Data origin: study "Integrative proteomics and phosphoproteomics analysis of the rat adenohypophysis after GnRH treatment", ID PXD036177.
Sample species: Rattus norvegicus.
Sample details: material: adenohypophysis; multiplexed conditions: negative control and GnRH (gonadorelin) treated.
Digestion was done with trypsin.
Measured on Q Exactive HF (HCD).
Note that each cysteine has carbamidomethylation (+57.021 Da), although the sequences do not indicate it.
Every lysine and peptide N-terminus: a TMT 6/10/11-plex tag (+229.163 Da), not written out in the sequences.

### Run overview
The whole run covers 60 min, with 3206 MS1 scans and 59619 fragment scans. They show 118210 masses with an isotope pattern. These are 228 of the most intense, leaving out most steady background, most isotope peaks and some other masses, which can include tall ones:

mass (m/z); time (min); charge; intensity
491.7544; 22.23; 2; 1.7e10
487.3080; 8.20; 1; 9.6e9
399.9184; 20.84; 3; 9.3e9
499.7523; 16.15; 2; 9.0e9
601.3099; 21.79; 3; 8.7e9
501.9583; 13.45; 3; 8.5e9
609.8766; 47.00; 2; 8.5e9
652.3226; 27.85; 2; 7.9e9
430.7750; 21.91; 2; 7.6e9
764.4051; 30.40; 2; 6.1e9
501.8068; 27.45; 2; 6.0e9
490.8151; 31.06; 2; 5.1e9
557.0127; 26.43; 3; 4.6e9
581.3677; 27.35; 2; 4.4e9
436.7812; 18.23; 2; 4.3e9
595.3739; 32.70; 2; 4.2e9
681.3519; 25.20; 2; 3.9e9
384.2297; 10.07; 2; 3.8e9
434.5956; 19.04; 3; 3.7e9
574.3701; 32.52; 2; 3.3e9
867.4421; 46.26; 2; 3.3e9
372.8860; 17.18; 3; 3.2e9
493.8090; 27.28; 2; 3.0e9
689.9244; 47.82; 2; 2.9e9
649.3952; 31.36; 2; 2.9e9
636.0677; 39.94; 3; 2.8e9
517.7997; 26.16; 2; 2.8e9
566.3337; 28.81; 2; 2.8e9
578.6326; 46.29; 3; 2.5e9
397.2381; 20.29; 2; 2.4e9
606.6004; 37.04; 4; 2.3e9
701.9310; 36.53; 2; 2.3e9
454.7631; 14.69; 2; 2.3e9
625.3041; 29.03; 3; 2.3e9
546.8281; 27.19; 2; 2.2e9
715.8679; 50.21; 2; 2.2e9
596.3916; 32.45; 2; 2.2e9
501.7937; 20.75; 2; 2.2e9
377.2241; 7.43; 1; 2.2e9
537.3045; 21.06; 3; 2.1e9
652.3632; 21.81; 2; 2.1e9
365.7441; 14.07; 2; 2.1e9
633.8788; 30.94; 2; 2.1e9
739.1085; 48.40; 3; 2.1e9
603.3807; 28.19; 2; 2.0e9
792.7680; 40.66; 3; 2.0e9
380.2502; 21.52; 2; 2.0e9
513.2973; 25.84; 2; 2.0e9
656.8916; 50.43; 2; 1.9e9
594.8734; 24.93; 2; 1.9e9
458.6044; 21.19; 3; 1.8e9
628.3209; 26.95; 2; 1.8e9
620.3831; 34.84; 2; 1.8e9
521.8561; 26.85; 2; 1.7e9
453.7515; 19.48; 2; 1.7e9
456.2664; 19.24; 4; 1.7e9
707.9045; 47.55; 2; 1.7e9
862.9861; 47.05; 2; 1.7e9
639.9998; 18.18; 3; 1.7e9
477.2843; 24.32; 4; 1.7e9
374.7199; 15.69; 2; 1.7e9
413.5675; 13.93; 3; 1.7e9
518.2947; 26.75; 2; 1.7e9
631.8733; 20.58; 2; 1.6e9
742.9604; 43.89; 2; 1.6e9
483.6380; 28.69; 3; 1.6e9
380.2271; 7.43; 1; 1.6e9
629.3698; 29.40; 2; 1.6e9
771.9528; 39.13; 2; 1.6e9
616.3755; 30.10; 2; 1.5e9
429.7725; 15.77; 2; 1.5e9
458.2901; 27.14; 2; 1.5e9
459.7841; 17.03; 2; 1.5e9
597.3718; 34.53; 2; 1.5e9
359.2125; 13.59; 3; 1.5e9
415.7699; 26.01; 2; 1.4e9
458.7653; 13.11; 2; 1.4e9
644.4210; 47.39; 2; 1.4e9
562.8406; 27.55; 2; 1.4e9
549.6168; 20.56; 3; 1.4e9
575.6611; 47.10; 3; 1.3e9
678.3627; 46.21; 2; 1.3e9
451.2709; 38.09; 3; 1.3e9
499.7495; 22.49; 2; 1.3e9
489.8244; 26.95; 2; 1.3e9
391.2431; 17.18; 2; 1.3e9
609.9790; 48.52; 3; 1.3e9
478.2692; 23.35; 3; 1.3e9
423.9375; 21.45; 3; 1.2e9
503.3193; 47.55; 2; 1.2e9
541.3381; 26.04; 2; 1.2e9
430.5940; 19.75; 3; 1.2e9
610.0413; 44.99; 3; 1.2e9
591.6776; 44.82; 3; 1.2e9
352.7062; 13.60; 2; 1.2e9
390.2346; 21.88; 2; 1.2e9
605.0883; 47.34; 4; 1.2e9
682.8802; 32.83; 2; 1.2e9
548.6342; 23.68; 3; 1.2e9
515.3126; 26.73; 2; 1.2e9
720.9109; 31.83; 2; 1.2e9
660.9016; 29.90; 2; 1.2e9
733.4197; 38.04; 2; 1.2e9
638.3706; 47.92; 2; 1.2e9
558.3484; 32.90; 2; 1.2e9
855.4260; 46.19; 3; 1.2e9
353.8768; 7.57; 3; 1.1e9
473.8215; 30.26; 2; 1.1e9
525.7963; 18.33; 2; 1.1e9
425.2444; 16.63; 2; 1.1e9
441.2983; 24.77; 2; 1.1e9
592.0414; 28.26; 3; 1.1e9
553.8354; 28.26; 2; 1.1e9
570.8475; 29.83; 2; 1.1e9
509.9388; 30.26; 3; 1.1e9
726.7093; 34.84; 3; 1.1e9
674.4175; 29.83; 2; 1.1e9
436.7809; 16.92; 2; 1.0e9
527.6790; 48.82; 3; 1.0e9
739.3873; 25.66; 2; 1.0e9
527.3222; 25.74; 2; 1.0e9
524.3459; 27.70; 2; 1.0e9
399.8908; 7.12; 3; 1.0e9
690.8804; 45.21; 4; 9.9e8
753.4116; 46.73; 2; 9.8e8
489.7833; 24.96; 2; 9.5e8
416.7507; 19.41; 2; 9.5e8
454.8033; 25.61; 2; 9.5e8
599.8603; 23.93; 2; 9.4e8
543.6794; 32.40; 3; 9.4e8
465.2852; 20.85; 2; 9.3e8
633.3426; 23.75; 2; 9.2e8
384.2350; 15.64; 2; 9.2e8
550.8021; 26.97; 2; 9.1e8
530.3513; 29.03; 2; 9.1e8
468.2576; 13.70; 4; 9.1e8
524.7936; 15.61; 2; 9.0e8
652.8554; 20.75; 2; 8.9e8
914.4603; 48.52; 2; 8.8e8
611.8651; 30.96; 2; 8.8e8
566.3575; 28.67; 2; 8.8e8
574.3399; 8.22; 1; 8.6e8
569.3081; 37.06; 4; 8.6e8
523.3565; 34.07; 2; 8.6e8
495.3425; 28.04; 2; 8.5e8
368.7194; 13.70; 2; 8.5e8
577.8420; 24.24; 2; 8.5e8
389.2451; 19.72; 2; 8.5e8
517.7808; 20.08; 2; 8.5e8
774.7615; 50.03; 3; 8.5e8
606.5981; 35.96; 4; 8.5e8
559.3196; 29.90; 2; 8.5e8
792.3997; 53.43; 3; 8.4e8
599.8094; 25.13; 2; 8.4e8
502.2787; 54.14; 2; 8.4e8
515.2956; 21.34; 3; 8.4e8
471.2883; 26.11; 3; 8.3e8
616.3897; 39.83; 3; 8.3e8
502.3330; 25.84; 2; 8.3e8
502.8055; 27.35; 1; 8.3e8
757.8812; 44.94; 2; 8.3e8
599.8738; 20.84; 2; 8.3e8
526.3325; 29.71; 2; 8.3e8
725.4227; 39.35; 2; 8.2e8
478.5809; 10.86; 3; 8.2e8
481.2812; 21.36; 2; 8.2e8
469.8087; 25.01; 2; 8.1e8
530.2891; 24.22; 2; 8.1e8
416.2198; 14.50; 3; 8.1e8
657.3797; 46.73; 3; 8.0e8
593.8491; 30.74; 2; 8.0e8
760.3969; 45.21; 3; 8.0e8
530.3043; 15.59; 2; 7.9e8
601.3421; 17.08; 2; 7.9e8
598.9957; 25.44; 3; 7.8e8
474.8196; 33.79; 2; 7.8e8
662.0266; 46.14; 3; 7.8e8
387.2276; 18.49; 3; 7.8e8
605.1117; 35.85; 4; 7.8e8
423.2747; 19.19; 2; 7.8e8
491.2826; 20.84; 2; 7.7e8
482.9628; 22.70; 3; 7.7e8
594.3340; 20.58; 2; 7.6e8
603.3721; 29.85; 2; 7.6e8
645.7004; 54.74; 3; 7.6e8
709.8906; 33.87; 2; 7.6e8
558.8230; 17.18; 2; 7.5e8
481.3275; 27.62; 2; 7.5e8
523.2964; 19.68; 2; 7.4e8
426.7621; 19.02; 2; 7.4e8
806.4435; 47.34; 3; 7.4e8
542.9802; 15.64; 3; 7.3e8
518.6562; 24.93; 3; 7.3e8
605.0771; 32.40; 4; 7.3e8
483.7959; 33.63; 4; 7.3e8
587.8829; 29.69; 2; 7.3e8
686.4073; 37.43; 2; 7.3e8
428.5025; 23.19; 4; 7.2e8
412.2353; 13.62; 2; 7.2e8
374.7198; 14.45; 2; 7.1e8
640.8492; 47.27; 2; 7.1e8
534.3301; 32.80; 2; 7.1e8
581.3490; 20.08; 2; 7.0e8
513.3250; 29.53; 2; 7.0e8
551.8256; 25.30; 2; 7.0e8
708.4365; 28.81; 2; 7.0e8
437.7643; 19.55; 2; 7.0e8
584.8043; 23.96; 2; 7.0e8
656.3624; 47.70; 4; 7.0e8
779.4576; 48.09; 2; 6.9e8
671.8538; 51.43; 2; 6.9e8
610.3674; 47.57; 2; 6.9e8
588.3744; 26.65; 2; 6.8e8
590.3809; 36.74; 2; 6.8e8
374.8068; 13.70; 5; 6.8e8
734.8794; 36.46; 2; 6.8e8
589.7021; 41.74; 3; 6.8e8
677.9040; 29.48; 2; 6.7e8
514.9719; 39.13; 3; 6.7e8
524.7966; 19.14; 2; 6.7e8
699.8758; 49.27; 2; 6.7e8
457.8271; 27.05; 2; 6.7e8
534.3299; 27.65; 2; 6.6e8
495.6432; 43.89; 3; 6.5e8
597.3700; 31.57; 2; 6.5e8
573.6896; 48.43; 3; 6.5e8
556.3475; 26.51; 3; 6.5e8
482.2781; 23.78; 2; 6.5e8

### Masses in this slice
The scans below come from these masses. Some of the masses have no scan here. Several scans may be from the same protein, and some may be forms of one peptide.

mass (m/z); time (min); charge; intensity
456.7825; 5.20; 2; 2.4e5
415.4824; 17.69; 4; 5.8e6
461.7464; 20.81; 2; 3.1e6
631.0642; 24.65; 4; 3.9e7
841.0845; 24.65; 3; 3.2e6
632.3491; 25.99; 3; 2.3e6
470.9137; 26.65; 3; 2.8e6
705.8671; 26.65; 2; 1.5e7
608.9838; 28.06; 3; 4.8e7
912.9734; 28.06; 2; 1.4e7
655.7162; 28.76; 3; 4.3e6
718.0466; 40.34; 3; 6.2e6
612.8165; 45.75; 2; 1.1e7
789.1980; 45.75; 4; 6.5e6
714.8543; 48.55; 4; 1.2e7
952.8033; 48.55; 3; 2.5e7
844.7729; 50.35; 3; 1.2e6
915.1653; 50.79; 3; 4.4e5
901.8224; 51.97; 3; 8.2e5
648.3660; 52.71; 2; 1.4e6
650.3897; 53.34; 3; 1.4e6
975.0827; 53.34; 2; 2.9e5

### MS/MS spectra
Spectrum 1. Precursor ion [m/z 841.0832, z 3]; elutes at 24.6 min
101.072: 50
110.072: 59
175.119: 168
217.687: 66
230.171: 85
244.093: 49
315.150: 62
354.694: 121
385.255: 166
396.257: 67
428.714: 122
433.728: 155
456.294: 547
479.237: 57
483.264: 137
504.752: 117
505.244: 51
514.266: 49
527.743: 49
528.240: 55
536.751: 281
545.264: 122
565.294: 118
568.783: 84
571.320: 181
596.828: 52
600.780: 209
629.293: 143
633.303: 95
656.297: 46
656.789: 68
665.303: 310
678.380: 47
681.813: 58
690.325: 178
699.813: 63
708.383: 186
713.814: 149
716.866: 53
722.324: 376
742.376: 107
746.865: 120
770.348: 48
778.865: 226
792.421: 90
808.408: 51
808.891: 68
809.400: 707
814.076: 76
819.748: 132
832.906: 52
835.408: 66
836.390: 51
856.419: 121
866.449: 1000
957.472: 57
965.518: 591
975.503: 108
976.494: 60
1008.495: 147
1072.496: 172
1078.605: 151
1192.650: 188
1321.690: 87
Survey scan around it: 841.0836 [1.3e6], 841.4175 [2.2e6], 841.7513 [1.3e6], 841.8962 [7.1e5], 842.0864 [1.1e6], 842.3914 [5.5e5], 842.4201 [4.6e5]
Sequences that fit:
1. M[Oxidation]HDLNTDQENLVGTHDAPIR (confidence 0.99)
Source protein: BUB3 mitotic checkpoint protein (Bub3, A0A8I5ZYB5)
Assigned peaks:
101.07 immonium Q
110.07 immonium H
175.12 y1
230.17 tag ion
244.09 internal-DQ
315.15 b3^2
354.69 y6^2
385.26 y3
428.71 b5^2
433.73 y8^2
456.29 y4
479.24 b6^2
483.26 y9^2
514.27 b2
527.74 b7-H2O^2
528.24 b7-NH3^2
536.75 b7^2
565.29 b3-CH4SO
571.32 y5
596.83 y11^2
600.78 b8^2
629.29 b3
656.30 b9-H2O^2
656.79 b9-NH3^2
665.30 b9^2
678.38 b4-CH4SO
708.38 y6
713.81 b10-NH3^2
716.87 y13-NH3^2
722.32 b10^2
742.38 b4
770.35 b11-NH3^2
778.87 b11^2
792.42 b5-CH4SO
819.75 precursor-CH4SO^3
835.41 precursor-NH3^3
856.42 b5
866.45 y8
957.47 b6
965.52 y9
1008.50 b7-CH4SO
1072.50 b7
1078.61 y10
1192.65 y11
1321.69 y12

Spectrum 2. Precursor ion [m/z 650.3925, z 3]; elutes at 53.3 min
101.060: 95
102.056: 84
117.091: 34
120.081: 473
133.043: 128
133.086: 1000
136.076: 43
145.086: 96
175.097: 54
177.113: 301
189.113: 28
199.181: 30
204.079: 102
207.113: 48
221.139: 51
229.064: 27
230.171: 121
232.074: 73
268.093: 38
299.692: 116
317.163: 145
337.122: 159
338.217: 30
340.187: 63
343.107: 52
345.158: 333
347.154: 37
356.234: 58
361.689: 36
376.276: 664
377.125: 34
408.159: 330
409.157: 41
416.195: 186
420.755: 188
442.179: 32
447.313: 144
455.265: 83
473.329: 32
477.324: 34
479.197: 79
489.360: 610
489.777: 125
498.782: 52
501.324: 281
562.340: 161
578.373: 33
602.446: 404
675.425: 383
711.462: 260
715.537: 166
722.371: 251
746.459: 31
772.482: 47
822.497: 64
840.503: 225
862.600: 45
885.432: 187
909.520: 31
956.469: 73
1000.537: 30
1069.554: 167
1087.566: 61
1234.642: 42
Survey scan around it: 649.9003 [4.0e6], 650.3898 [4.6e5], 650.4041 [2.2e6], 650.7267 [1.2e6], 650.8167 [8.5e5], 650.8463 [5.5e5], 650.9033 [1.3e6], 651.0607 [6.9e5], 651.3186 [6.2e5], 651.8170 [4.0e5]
Sequences that fit:
1. VTAPLECSFLLLK (confidence 0.99)
Source protein: Zinc finger TRAF-type-containing protein 1 (Zftraf1, P0DW89)
Assigned peaks:
102.06 immonium E
120.08 immonium F
133.04 immonium C(cam)
230.17 tag ion
340.19 internal-PLE
376.28 y1
473.33 a3
489.36 y2
501.32 b3
602.45 y3
711.46 b5
715.54 y4
822.50 b6-H2O
840.50 b6
862.60 y5
1000.54 b7
1069.55 b8-H2O
1087.57 b8
1234.64 b9

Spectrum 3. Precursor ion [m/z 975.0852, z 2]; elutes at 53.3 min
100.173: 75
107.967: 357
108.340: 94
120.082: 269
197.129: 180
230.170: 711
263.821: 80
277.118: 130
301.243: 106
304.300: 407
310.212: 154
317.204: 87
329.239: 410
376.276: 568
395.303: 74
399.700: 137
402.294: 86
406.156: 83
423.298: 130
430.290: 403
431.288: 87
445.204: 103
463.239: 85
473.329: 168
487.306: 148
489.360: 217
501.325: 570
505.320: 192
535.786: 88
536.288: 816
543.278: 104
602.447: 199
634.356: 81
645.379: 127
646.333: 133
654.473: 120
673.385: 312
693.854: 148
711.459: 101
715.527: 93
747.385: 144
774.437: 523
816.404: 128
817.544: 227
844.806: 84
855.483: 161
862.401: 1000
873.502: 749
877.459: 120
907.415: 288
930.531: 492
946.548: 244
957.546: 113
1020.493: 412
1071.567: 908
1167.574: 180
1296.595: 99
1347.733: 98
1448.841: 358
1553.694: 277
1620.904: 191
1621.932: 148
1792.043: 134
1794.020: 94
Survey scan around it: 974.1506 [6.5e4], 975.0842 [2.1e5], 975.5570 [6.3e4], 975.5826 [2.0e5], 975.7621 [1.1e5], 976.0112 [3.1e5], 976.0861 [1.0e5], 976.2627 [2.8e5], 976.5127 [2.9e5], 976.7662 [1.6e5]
Same neutral mass as scan 2, in a different charge state and at about the same time. The peaks in common include scan 2's b3, b5, y1, y2, y3 and y4.
Sequences that fit:
1. VTAPLECSFLLLK (confidence 0.99)
Source protein: Zinc finger TRAF-type-containing protein 1 (Zftraf1, P0DW89)
Assigned peaks:
120.08 immonium F
230.17 tag ion
301.24 a1
329.24 b1
376.28 y1
402.29 a2
430.29 b2
473.33 a3
489.36 y2
501.33 b3
602.45 y3
711.46 b5
715.53 y4
1347.73 b10
1448.84 y10
1620.90 y12

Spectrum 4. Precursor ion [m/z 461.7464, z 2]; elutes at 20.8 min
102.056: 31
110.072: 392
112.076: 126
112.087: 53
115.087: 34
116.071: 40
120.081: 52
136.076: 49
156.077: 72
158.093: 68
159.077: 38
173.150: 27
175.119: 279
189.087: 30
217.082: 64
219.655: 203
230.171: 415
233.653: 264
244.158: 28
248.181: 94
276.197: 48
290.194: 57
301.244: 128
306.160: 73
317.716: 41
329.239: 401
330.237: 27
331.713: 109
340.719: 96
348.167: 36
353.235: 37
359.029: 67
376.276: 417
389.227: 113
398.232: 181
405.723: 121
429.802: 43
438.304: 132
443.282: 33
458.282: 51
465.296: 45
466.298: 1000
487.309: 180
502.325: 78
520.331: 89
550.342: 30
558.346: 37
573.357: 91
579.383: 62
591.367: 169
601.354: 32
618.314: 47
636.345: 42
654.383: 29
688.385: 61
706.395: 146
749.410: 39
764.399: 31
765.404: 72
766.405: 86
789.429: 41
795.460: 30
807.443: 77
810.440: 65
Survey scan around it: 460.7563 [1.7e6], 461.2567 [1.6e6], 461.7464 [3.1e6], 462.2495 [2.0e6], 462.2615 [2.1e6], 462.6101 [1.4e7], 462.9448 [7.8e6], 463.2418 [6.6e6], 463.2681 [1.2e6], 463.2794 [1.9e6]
Sequences that fit: none found

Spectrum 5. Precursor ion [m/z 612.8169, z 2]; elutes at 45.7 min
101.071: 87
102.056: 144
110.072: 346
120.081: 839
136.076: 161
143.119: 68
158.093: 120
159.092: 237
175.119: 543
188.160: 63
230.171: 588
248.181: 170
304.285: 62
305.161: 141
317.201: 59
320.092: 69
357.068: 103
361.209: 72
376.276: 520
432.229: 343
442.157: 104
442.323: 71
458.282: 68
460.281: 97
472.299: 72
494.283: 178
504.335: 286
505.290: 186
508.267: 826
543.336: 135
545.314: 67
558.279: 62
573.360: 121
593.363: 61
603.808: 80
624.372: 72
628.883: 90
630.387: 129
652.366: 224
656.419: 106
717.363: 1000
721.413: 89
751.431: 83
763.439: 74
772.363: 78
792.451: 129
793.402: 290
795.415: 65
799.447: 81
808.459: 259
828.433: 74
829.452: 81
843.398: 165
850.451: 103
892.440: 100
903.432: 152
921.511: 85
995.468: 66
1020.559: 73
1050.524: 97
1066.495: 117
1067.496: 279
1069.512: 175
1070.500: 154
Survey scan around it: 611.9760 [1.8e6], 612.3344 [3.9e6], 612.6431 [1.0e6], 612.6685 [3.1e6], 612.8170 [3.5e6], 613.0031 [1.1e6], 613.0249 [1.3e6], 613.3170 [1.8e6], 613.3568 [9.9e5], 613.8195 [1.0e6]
Sequences that fit:
1. SDIGDWFR (confidence 0.99)
Source protein: Derlin (LOC120094610, A0ABK0LU34)
Assigned peaks:
120.08 immonium F
158.09 y1-NH3
159.09 immonium W
175.12 y1
230.17 tag ion
305.16 y2-NH3
317.20 b1
432.23 b2
508.27 y3
545.31 b3
603.81 precursor-H2O^2
717.36 b5
793.40 y6
903.43 b6

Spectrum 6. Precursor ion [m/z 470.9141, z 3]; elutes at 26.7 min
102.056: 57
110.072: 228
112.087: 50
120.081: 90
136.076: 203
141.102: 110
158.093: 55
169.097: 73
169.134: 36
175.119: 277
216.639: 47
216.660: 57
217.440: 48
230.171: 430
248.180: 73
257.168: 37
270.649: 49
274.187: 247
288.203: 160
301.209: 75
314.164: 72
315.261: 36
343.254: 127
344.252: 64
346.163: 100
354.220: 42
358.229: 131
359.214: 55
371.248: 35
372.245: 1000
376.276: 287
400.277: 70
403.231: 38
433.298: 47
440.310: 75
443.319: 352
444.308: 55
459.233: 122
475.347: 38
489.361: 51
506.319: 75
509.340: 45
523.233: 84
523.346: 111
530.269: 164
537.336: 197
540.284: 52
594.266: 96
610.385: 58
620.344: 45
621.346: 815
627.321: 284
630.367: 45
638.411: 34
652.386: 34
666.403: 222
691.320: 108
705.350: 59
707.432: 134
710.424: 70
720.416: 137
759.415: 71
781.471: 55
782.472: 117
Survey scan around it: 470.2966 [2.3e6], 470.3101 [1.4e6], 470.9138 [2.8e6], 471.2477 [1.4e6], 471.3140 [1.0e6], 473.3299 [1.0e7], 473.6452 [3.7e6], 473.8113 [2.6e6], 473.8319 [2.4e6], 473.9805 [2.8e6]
Sequences that fit:
1. LYDVPANSM[Oxidation]R (confidence 0.99)
Source protein: BUB3 mitotic checkpoint protein (Bub3, A0A8I5ZYB5)
Assigned peaks:
112.09 immonium R-NH3
136.08 immonium Y
158.09 y1-NH3
175.12 y1
230.17 tag ion
314.16 y6-CH4SO^2
315.26 a1
343.25 b1
346.16 y6^2
459.23 y4-CH4SO
506.32 b2
523.23 y4
530.27 y5-CH4SO
594.27 y5
621.35 b3
627.32 y6-CH4SO
691.32 y6
720.42 b4

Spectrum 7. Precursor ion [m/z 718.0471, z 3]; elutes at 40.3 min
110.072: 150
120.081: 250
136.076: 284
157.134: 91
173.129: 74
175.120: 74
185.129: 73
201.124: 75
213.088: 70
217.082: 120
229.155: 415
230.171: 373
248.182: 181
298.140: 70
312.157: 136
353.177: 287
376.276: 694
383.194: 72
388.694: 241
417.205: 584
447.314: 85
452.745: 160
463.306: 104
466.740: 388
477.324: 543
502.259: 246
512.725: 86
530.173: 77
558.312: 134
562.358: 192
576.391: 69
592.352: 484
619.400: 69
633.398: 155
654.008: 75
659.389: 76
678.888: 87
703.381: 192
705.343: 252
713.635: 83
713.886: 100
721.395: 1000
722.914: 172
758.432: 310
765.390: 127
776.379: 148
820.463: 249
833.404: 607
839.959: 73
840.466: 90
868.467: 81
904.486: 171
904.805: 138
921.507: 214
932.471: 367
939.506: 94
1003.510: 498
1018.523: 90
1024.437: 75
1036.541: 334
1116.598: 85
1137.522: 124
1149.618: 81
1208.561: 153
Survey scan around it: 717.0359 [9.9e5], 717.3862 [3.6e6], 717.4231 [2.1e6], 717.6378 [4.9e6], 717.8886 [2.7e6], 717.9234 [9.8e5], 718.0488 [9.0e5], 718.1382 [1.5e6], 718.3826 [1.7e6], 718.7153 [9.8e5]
Sequences that fit:
1. GDVGM[Oxidation]AGVAIDTVEDTK (confidence 0.99)
Source protein: Methylmalonyl-CoA mutase, mitochondrial (Mmut, D3ZKG1)
Assigned peaks:
157.13 internal-AI-CO
173.13 internal-TV-CO
185.13 internal-AI
201.12 internal-TV
217.08 internal-DT
230.17 tag ion
376.28 y1
452.75 y6-NH3^2
477.32 y2
558.31 b4
592.35 y3
703.38 y4-H2O
705.34 b5
721.40 y4
776.38 b6
820.46 y5
833.40 b7
904.49 y6-NH3
921.51 y6
932.47 b8
939.51 b9-CH4SO
1003.51 b9
1018.52 y7-H2O
1036.54 y7
1116.60 b10
1149.62 y8

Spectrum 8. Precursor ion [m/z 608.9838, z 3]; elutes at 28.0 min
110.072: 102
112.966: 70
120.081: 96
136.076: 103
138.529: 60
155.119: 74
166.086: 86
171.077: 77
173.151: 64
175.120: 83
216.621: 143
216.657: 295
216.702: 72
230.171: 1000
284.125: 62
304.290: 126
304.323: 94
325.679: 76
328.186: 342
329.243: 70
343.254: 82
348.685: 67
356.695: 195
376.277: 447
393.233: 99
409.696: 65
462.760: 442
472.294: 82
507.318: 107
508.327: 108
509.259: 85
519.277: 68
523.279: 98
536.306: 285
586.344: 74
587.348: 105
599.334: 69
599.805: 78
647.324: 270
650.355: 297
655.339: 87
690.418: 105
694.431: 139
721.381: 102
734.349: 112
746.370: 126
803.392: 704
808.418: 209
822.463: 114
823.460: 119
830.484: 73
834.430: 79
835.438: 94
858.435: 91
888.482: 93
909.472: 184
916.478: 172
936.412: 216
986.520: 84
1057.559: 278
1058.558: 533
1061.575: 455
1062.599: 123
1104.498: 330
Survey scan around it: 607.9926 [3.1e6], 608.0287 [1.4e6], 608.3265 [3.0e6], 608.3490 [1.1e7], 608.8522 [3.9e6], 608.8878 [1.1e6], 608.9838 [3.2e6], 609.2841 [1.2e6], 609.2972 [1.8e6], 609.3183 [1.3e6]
Sequences that fit:
1. LENCGITSANCK (confidence 0.99)
Source protein: Ribonuclease inhibitor (Rnh1, P29315)
Assigned peaks:
230.17 tag ion
325.68 y3^2
343.25 b1
376.28 y1
472.29 b2
519.28 y2-NH3
536.31 y2
586.34 b3
650.36 y3
721.38 y4
746.37 b4
803.39 b5
808.42 y5
888.48 a6
909.47 y6
916.48 b6
1061.58 y8-H2O

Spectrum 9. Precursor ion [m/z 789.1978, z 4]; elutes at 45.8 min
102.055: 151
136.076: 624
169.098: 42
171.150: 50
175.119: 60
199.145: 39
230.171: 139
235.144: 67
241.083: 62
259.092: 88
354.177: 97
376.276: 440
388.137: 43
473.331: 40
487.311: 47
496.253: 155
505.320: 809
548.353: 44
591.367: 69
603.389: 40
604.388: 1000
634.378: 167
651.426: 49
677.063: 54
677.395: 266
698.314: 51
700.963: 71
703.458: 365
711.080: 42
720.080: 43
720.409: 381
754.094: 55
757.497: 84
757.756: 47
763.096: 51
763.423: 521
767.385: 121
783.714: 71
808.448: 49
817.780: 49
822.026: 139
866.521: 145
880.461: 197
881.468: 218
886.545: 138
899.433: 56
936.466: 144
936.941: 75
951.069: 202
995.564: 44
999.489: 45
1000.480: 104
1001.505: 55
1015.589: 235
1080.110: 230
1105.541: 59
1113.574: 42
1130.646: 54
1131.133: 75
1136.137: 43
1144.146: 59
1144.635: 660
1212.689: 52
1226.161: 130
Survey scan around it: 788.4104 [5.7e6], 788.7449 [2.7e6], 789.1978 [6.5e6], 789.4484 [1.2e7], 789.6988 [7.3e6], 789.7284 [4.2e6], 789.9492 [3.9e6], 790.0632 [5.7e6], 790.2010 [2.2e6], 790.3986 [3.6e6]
Sequences that fit:
1. KKVEEVLEEEEEEYVVEK (confidence 0.99)
Source protein: Chromobox 1 (Cbx1, A0A8I5ZM96)
Assigned peaks:
102.06 immonium E
136.08 immonium Y
171.15 internal-VV-CO
199.15 internal-VV
230.17 tag ion
241.08 internal-EE-H2O
259.09 internal-EE
376.28 y1
388.14 internal-EEE
487.31 y2-H2O
505.32 y2
548.35 b8^3
591.37 b9^3
604.39 y3
634.38 b10^3
651.43 b5^2
677.40 b11^3
700.96 b6^2
703.46 y4
720.41 b12^3
757.50 b7^2
763.42 b13^3
817.78 b14^3
822.03 b8^2
866.52 y5
886.55 b9^2
951.07 b10^2
995.56 y6
1015.59 b11^2
1080.11 b12^2
1105.54 y16^2
1144.64 b13^2
1226.16 b14^2

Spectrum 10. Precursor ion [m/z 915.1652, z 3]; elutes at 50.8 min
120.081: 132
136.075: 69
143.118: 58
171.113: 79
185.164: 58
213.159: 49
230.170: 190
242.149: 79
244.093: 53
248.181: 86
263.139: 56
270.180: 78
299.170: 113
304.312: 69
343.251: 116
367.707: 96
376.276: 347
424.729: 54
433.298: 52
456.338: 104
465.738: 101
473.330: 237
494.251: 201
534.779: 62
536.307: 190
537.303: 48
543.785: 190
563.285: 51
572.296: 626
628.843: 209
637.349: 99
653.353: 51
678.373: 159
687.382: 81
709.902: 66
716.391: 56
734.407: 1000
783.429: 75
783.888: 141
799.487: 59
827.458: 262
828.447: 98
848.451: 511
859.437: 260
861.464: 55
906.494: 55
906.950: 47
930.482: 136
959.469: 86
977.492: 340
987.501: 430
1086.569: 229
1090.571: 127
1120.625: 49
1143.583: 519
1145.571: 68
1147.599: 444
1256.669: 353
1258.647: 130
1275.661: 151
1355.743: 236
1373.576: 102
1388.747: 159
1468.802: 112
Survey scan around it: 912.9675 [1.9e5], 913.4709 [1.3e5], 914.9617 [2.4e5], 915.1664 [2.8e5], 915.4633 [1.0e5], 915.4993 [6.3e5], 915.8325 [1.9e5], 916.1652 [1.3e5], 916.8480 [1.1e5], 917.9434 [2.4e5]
Sequences that fit:
1. TNELGDAGVGLVLQGLQ[Deamidated]NPTCK (confidence 0.98)
Source protein: Ribonuclease inhibitor (Rnh1, P29315)
Assigned peaks:
143.12 internal-LG-CO
171.11 internal-LG
185.16 internal-LV-CO
213.16 internal-LV
230.17 tag ion
242.15 internal-LQ
244.09 internal-NE
270.18 internal-VGL
299.17 internal-LQG
367.71 y4^2
376.28 y1
424.73 y5^2
536.31 y2
637.35 y3
687.38 b4
716.39 y4-H2O
734.41 y4
848.45 y5
859.44 b6
930.48 b7
959.47 y6-H2O
977.49 y6
987.50 b8
1086.57 b9
1090.57 y7
1143.58 b10
1147.60 y8
1256.67 b11
1258.65 y9-NH3
1275.66 y9
1355.74 b12
1388.75 y10
1468.80 b13

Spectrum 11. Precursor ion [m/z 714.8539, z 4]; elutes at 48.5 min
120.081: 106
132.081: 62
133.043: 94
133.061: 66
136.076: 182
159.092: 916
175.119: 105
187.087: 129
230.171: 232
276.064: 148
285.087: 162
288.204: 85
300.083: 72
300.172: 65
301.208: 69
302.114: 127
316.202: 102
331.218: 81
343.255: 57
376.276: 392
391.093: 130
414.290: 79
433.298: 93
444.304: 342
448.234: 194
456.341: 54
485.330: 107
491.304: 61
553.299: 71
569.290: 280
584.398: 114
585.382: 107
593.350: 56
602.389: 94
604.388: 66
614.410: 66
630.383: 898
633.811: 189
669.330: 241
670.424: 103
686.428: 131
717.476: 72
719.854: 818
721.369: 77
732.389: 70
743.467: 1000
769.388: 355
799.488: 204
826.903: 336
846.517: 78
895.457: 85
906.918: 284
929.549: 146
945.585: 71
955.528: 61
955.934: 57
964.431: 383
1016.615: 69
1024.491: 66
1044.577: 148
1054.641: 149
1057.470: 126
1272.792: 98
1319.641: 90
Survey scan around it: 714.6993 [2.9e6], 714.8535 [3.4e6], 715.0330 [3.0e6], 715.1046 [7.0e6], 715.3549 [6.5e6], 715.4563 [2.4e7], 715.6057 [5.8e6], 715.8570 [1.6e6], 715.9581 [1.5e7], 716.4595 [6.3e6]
Sequences that fit:
1. TLWLWDCDVTAEGCKDLCR (confidence 0.99)
Source protein: Ribonuclease inhibitor (Rnh1, P29315)
Assigned peaks:
133.04 immonium C(cam)
159.09 immonium W
175.12 y1
230.17 tag ion
276.06 internal-DC
300.17 internal-LW
302.11 internal-WD
331.22 b1
391.09 internal-DCD
444.30 b2
448.23 y3
569.29 y7^2
602.39 a3
630.38 b3
633.81 y8^2
669.33 y9^2
719.85 y10^2
743.47 b4
769.39 y11^2
826.90 y12^2
906.92 y13^2
929.55 b5
964.43 y14^2
1044.58 b6
1057.47 y15^2
1319.64 b8
Probably co-isolated: ALAVELLDK, charge 2, m/z 715.46; its peaks: y1 376.28, b2 414.29, b3 485.33, y2 491.30, b4 584.40, y3 604.39, y4 717.48, y5 846.52, y6 945.59, y7 1016.62, b8 1054.64

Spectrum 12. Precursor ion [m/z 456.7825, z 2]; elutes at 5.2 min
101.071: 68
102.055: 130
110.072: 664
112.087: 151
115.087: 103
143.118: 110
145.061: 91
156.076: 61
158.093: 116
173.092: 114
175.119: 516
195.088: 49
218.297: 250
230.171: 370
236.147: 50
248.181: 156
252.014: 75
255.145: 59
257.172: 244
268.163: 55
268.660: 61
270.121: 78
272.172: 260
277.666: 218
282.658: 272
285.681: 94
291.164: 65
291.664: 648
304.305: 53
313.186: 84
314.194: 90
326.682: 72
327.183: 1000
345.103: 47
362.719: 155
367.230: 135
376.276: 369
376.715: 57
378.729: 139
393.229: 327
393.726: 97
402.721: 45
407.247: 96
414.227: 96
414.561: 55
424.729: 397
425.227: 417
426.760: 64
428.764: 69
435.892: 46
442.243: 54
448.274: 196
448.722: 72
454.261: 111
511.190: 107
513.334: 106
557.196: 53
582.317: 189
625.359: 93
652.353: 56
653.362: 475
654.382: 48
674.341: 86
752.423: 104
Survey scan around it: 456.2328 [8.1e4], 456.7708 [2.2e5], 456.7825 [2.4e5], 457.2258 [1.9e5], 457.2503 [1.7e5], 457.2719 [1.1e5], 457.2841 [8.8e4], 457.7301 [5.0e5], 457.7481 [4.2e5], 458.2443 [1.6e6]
Sequences that fit: unidentified

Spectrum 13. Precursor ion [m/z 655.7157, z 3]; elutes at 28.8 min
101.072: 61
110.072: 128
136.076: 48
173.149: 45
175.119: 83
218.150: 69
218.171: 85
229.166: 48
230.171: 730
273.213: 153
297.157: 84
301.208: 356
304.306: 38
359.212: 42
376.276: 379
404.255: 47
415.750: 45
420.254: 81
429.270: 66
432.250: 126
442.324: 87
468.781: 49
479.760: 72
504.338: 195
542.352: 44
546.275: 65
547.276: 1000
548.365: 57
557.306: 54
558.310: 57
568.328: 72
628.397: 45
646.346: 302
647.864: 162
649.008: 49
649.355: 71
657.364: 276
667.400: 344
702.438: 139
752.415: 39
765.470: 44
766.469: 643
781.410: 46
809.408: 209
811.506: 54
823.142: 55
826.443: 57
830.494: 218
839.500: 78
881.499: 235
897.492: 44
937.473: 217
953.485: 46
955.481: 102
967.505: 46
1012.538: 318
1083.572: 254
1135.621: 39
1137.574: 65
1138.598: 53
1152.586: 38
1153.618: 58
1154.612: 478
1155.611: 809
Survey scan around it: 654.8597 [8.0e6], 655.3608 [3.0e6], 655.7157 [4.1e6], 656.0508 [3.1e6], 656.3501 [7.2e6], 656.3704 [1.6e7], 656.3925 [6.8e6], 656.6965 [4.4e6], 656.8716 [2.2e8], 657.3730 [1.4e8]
Sequences that fit:
1. VLPYHPAQPGQATK (confidence 0.90)
Source protein: Hexosyltransferase (Chpf, F7F860)
Assigned peaks:
101.07 immonium Q
110.07 immonium H
136.08 immonium Y
230.17 tag ion
376.28 y1
415.75 y6^2
420.25 b5^2
442.32 b2
468.78 b6^2
548.37 y3
568.33 b8^2
702.44 b4
811.51 a5
830.49 y6
839.50 b5

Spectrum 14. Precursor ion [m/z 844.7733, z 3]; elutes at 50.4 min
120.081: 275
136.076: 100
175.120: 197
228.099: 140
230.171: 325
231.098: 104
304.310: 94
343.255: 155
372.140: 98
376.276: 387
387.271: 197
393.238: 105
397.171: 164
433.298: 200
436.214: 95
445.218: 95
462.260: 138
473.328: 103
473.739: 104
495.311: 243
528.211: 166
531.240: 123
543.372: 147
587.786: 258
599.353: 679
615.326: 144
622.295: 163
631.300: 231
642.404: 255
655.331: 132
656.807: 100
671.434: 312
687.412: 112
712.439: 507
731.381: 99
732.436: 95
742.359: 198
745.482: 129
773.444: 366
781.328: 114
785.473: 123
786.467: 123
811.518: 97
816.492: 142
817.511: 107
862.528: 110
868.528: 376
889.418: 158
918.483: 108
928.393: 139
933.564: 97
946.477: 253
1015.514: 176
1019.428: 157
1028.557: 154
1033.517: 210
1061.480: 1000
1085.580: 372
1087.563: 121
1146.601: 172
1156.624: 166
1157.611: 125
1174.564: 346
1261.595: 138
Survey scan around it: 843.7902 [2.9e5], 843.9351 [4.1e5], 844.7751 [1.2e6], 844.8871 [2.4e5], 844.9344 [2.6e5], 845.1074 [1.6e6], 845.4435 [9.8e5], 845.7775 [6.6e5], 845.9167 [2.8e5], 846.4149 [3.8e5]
Sequences that fit:
1. LSLQN[Deamidated]CSLTEAGCGVLPDVLR (confidence 0.95)
Source protein: Ribonuclease inhibitor (Rnh1, P29315)
Assigned peaks:
175.12 y1
230.17 tag ion
343.26 b1
387.27 y3
543.37 b3
599.35 y5
671.43 b4
712.44 y6
786.47 b5
811.52 y7
868.53 y8
946.48 b6
1015.51 b7-H2O
1028.56 y9
1033.52 b7
1085.58 y10
1146.60 b8
1156.62 y11

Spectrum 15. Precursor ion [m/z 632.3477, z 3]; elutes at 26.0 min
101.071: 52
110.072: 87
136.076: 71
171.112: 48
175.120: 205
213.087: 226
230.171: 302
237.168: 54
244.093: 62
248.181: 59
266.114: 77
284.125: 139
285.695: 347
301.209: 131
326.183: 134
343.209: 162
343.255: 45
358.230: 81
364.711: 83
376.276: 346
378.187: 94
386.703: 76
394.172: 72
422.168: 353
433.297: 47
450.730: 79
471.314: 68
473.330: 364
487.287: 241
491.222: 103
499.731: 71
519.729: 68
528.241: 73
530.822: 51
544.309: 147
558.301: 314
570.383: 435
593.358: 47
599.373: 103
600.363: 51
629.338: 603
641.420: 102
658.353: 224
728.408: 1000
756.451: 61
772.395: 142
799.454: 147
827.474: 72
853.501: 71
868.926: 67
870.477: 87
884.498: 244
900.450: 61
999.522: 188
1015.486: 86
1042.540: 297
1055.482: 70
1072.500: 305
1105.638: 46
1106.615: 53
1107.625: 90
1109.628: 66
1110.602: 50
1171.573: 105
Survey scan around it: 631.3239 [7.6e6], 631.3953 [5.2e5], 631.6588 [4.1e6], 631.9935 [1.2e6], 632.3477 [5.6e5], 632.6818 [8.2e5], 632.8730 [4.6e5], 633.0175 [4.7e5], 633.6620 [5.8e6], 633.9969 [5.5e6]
Sequences that fit:
1. QLQEAAGDPDAPPK (confidence 0.99)
Source protein: Zinc finger TRAF-type-containing protein 1 (Zftraf1, P0DW89)
Assigned peaks:
101.07 immonium Q
230.17 tag ion
237.17 y2^2
244.09 internal-AGD
284.13 internal-PDA
285.70 y3^2
358.23 b1
376.28 y1
471.31 b2
473.33 y2
570.38 y3
599.37 b3
641.42 y4
756.45 y5
799.45 b5
853.50 y6
1042.54 b8

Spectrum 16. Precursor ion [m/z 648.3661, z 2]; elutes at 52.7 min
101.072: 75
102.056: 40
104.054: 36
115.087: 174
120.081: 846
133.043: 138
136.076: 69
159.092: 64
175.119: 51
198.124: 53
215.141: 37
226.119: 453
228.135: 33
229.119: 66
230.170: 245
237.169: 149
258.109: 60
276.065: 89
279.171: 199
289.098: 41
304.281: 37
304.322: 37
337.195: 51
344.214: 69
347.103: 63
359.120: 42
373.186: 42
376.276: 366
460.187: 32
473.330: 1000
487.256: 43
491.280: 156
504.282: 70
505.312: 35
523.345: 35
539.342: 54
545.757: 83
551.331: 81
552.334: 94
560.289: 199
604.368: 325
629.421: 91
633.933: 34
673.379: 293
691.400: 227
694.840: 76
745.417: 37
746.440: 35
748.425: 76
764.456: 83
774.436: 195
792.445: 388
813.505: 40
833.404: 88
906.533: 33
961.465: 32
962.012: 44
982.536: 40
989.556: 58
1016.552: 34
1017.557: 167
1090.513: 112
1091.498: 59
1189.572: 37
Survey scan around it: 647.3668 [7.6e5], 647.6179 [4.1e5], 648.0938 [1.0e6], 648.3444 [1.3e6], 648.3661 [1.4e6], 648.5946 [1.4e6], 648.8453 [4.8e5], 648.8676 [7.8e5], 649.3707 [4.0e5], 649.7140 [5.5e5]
Sequences that fit:
1. NFLSTPQFL (confidence 0.99)
Source protein: Derlin (LOC120094610, A0ABK0LU34)
Assigned peaks:
101.07 immonium Q
120.08 immonium F
230.17 tag ion
279.17 y2
344.21 b1
373.19 internal-PQF
487.26 y4-NH3
491.28 b2
504.28 y4
604.37 b3
691.40 b4
764.46 a5
774.44 b5-H2O
792.45 b5
989.56 a7
1017.56 b7

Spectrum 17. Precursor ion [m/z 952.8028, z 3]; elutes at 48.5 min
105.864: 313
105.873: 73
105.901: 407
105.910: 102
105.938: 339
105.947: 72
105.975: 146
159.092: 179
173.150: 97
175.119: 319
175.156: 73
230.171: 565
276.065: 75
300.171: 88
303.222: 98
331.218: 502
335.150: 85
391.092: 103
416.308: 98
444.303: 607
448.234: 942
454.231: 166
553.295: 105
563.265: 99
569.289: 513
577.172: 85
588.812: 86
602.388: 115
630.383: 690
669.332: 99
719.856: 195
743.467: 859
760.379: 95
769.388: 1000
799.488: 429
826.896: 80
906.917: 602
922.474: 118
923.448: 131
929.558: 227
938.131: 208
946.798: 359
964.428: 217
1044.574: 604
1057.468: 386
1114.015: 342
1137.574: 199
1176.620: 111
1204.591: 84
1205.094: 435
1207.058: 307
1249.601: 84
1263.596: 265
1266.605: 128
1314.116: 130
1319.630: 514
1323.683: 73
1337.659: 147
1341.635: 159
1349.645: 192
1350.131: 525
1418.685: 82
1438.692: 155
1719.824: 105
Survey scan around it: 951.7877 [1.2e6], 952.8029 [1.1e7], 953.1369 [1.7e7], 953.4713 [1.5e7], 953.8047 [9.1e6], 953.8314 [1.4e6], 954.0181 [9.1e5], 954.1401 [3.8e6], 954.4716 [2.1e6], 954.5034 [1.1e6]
Same neutral mass as scan 11, at another charge and at about the same time. Recurring here: that scan's y7^2, y9^2, y10^2, y11^2, y12^2, y13^2, y14^2 and y15^2.
Sequences that fit:
1. TLWLWDCDVTAEGCKDLCR (confidence 0.99)
Source protein: Ribonuclease inhibitor (Rnh1, P29315)
Assigned peaks:
159.09 immonium W
175.12 y1
230.17 tag ion
276.07 internal-DC
300.17 internal-LW
303.22 a1
331.22 b1
335.15 y2
391.09 internal-DCD
416.31 a2
444.30 b2
448.23 y3
563.27 y4
569.29 y7^2
577.17 internal-WDCD
602.39 a3
630.38 b3
669.33 y9^2
719.86 y10^2
743.47 b4
760.38 y11-H2O^2
769.39 y11^2
826.90 y12^2
906.92 y13^2
929.56 b5
946.80 precursor-H2O^3
964.43 y14^2
1044.57 b6
1057.47 y15^2
1114.02 y16^2
1137.57 y7
1204.59 b7
1205.09 b16^2
1207.06 y17^2
1249.60 y8-NH3
1263.60 y18^2
1266.61 y8
1319.63 b8
1337.66 y9
1341.64 b18^2
1418.69 b9
1438.69 y10
1719.82 b12

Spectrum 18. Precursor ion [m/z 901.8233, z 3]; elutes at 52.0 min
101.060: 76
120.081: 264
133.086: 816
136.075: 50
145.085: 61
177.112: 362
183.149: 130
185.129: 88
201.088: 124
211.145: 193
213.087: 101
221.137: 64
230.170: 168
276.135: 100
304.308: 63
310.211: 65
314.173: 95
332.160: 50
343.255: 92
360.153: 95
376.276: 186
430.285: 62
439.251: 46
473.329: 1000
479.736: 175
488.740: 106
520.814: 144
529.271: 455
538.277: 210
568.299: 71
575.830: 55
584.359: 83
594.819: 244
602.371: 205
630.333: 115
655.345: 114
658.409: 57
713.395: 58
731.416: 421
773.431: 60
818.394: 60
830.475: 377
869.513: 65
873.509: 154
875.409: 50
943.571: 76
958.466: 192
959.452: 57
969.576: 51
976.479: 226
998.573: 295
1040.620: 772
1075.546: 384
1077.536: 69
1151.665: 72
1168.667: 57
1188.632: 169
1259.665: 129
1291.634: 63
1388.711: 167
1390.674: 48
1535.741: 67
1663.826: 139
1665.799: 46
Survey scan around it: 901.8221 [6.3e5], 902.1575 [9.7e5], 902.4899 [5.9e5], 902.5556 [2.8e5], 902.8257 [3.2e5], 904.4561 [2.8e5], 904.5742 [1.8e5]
Sequences that fit: unassigned

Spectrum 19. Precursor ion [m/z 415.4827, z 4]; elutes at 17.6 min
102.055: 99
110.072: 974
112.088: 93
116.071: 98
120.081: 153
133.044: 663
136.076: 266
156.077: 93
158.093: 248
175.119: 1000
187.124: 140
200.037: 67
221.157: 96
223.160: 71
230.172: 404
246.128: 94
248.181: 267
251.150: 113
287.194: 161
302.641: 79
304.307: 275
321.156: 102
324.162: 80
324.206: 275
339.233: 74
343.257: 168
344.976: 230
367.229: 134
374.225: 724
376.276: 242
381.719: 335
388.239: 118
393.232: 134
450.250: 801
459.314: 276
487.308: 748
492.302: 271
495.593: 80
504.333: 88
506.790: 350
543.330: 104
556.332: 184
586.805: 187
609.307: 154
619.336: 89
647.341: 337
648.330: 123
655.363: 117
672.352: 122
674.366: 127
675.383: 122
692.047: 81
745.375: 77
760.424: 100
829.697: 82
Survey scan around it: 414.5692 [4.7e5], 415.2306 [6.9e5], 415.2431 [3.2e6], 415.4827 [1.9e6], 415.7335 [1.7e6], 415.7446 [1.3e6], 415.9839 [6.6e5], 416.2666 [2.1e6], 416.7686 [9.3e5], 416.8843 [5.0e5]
Sequences that fit:
1. GSICLHDKDR (confidence 0.99)
Source protein: Acyl-coenzyme A thioesterase MBLAC2 (Mblac2, D4A249)
Assigned peaks:
110.07 immonium H
112.09 immonium R-NH3
133.04 immonium C(cam)
158.09 y1-NH3
175.12 y1
230.17 tag ion
251.15 internal-LH
287.19 b1
324.21 y3^2
374.23 b2
381.72 y4^2
450.25 y5^2
459.31 a3
487.31 b3
506.79 y6^2
586.81 y7^2
647.34 b4
760.42 b5

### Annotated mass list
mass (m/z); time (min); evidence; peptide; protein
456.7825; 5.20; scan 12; not assigned; -
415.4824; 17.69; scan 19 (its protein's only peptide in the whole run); GSICLHDKDR; Mblac2 (rests on one peptide)
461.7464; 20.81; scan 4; not assigned; -
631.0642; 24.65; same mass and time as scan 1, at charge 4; M[Oxidation]HDLNTDQENLVGTHDAPIR; Bub3
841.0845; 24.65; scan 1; M[Oxidation]HDLNTDQENLVGTHDAPIR; Bub3
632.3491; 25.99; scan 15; QLQEAAGDPDAPPK; Zftraf1
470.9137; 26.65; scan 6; LYDVPANSM[Oxidation]R; Bub3
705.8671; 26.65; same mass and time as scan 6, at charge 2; LYDVPANSM[Oxidation]R; Bub3
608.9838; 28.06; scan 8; LENCGITSANCK; Rnh1
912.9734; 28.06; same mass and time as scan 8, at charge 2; LENCGITSANCK; Rnh1
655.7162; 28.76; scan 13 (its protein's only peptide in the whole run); VLPYHPAQPGQATK; Chpf (rests on one peptide)
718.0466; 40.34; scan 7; GDVGM[Oxidation]AGVAIDTVEDTK; Mmut
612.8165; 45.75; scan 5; SDIGDWFR; Derlin (A0ABK0LU34)
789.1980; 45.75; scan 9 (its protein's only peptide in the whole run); KKVEEVLEEEEEEYVVEK; Cbx1 (rests on one peptide)
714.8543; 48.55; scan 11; TLWLWDCDVTAEGCKDLCR; Rnh1
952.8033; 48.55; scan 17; TLWLWDCDVTAEGCKDLCR; Rnh1
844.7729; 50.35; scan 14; LSLQN[Deamidated]CSLTEAGCGVLPDVLR; Rnh1
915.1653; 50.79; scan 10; TNELGDAGVGLVLQGLQ[Deamidated]NPTCK; Rnh1
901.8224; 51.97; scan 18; not assigned; -
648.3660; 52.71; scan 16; NFLSTPQFL; Derlin (A0ABK0LU34)
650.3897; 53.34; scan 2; VTAPLECSFLLLK; Zftraf1
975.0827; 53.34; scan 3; VTAPLECSFLLLK; Zftraf1

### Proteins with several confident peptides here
- Scans 1 and 6: 2 peptides of BUB3 mitotic checkpoint protein (Bub3, A0A8I5ZYB5). These scans cover residues 41-50 and 81-100 of its 343 residues.
- Scans 2, 3 and 15: 2 peptides of Zinc finger TRAF-type-containing protein 1 (Zftraf1, P0DW89). These scans cover residues 60-73 and 330-342 of its 399 residues.
- Scans 5 and 16: 2 peptides of Derlin (LOC120094610, A0ABK0LU34). These scans cover residues 2-9 and 198-206 of its 312 residues.
- Scans 8, 10, 11, 14 and 17: 4 peptides of Ribonuclease inhibitor (Rnh1, P29315). These scans cover residues 60-81, 85-105, 201-212 and 255-273 of its 456 residues.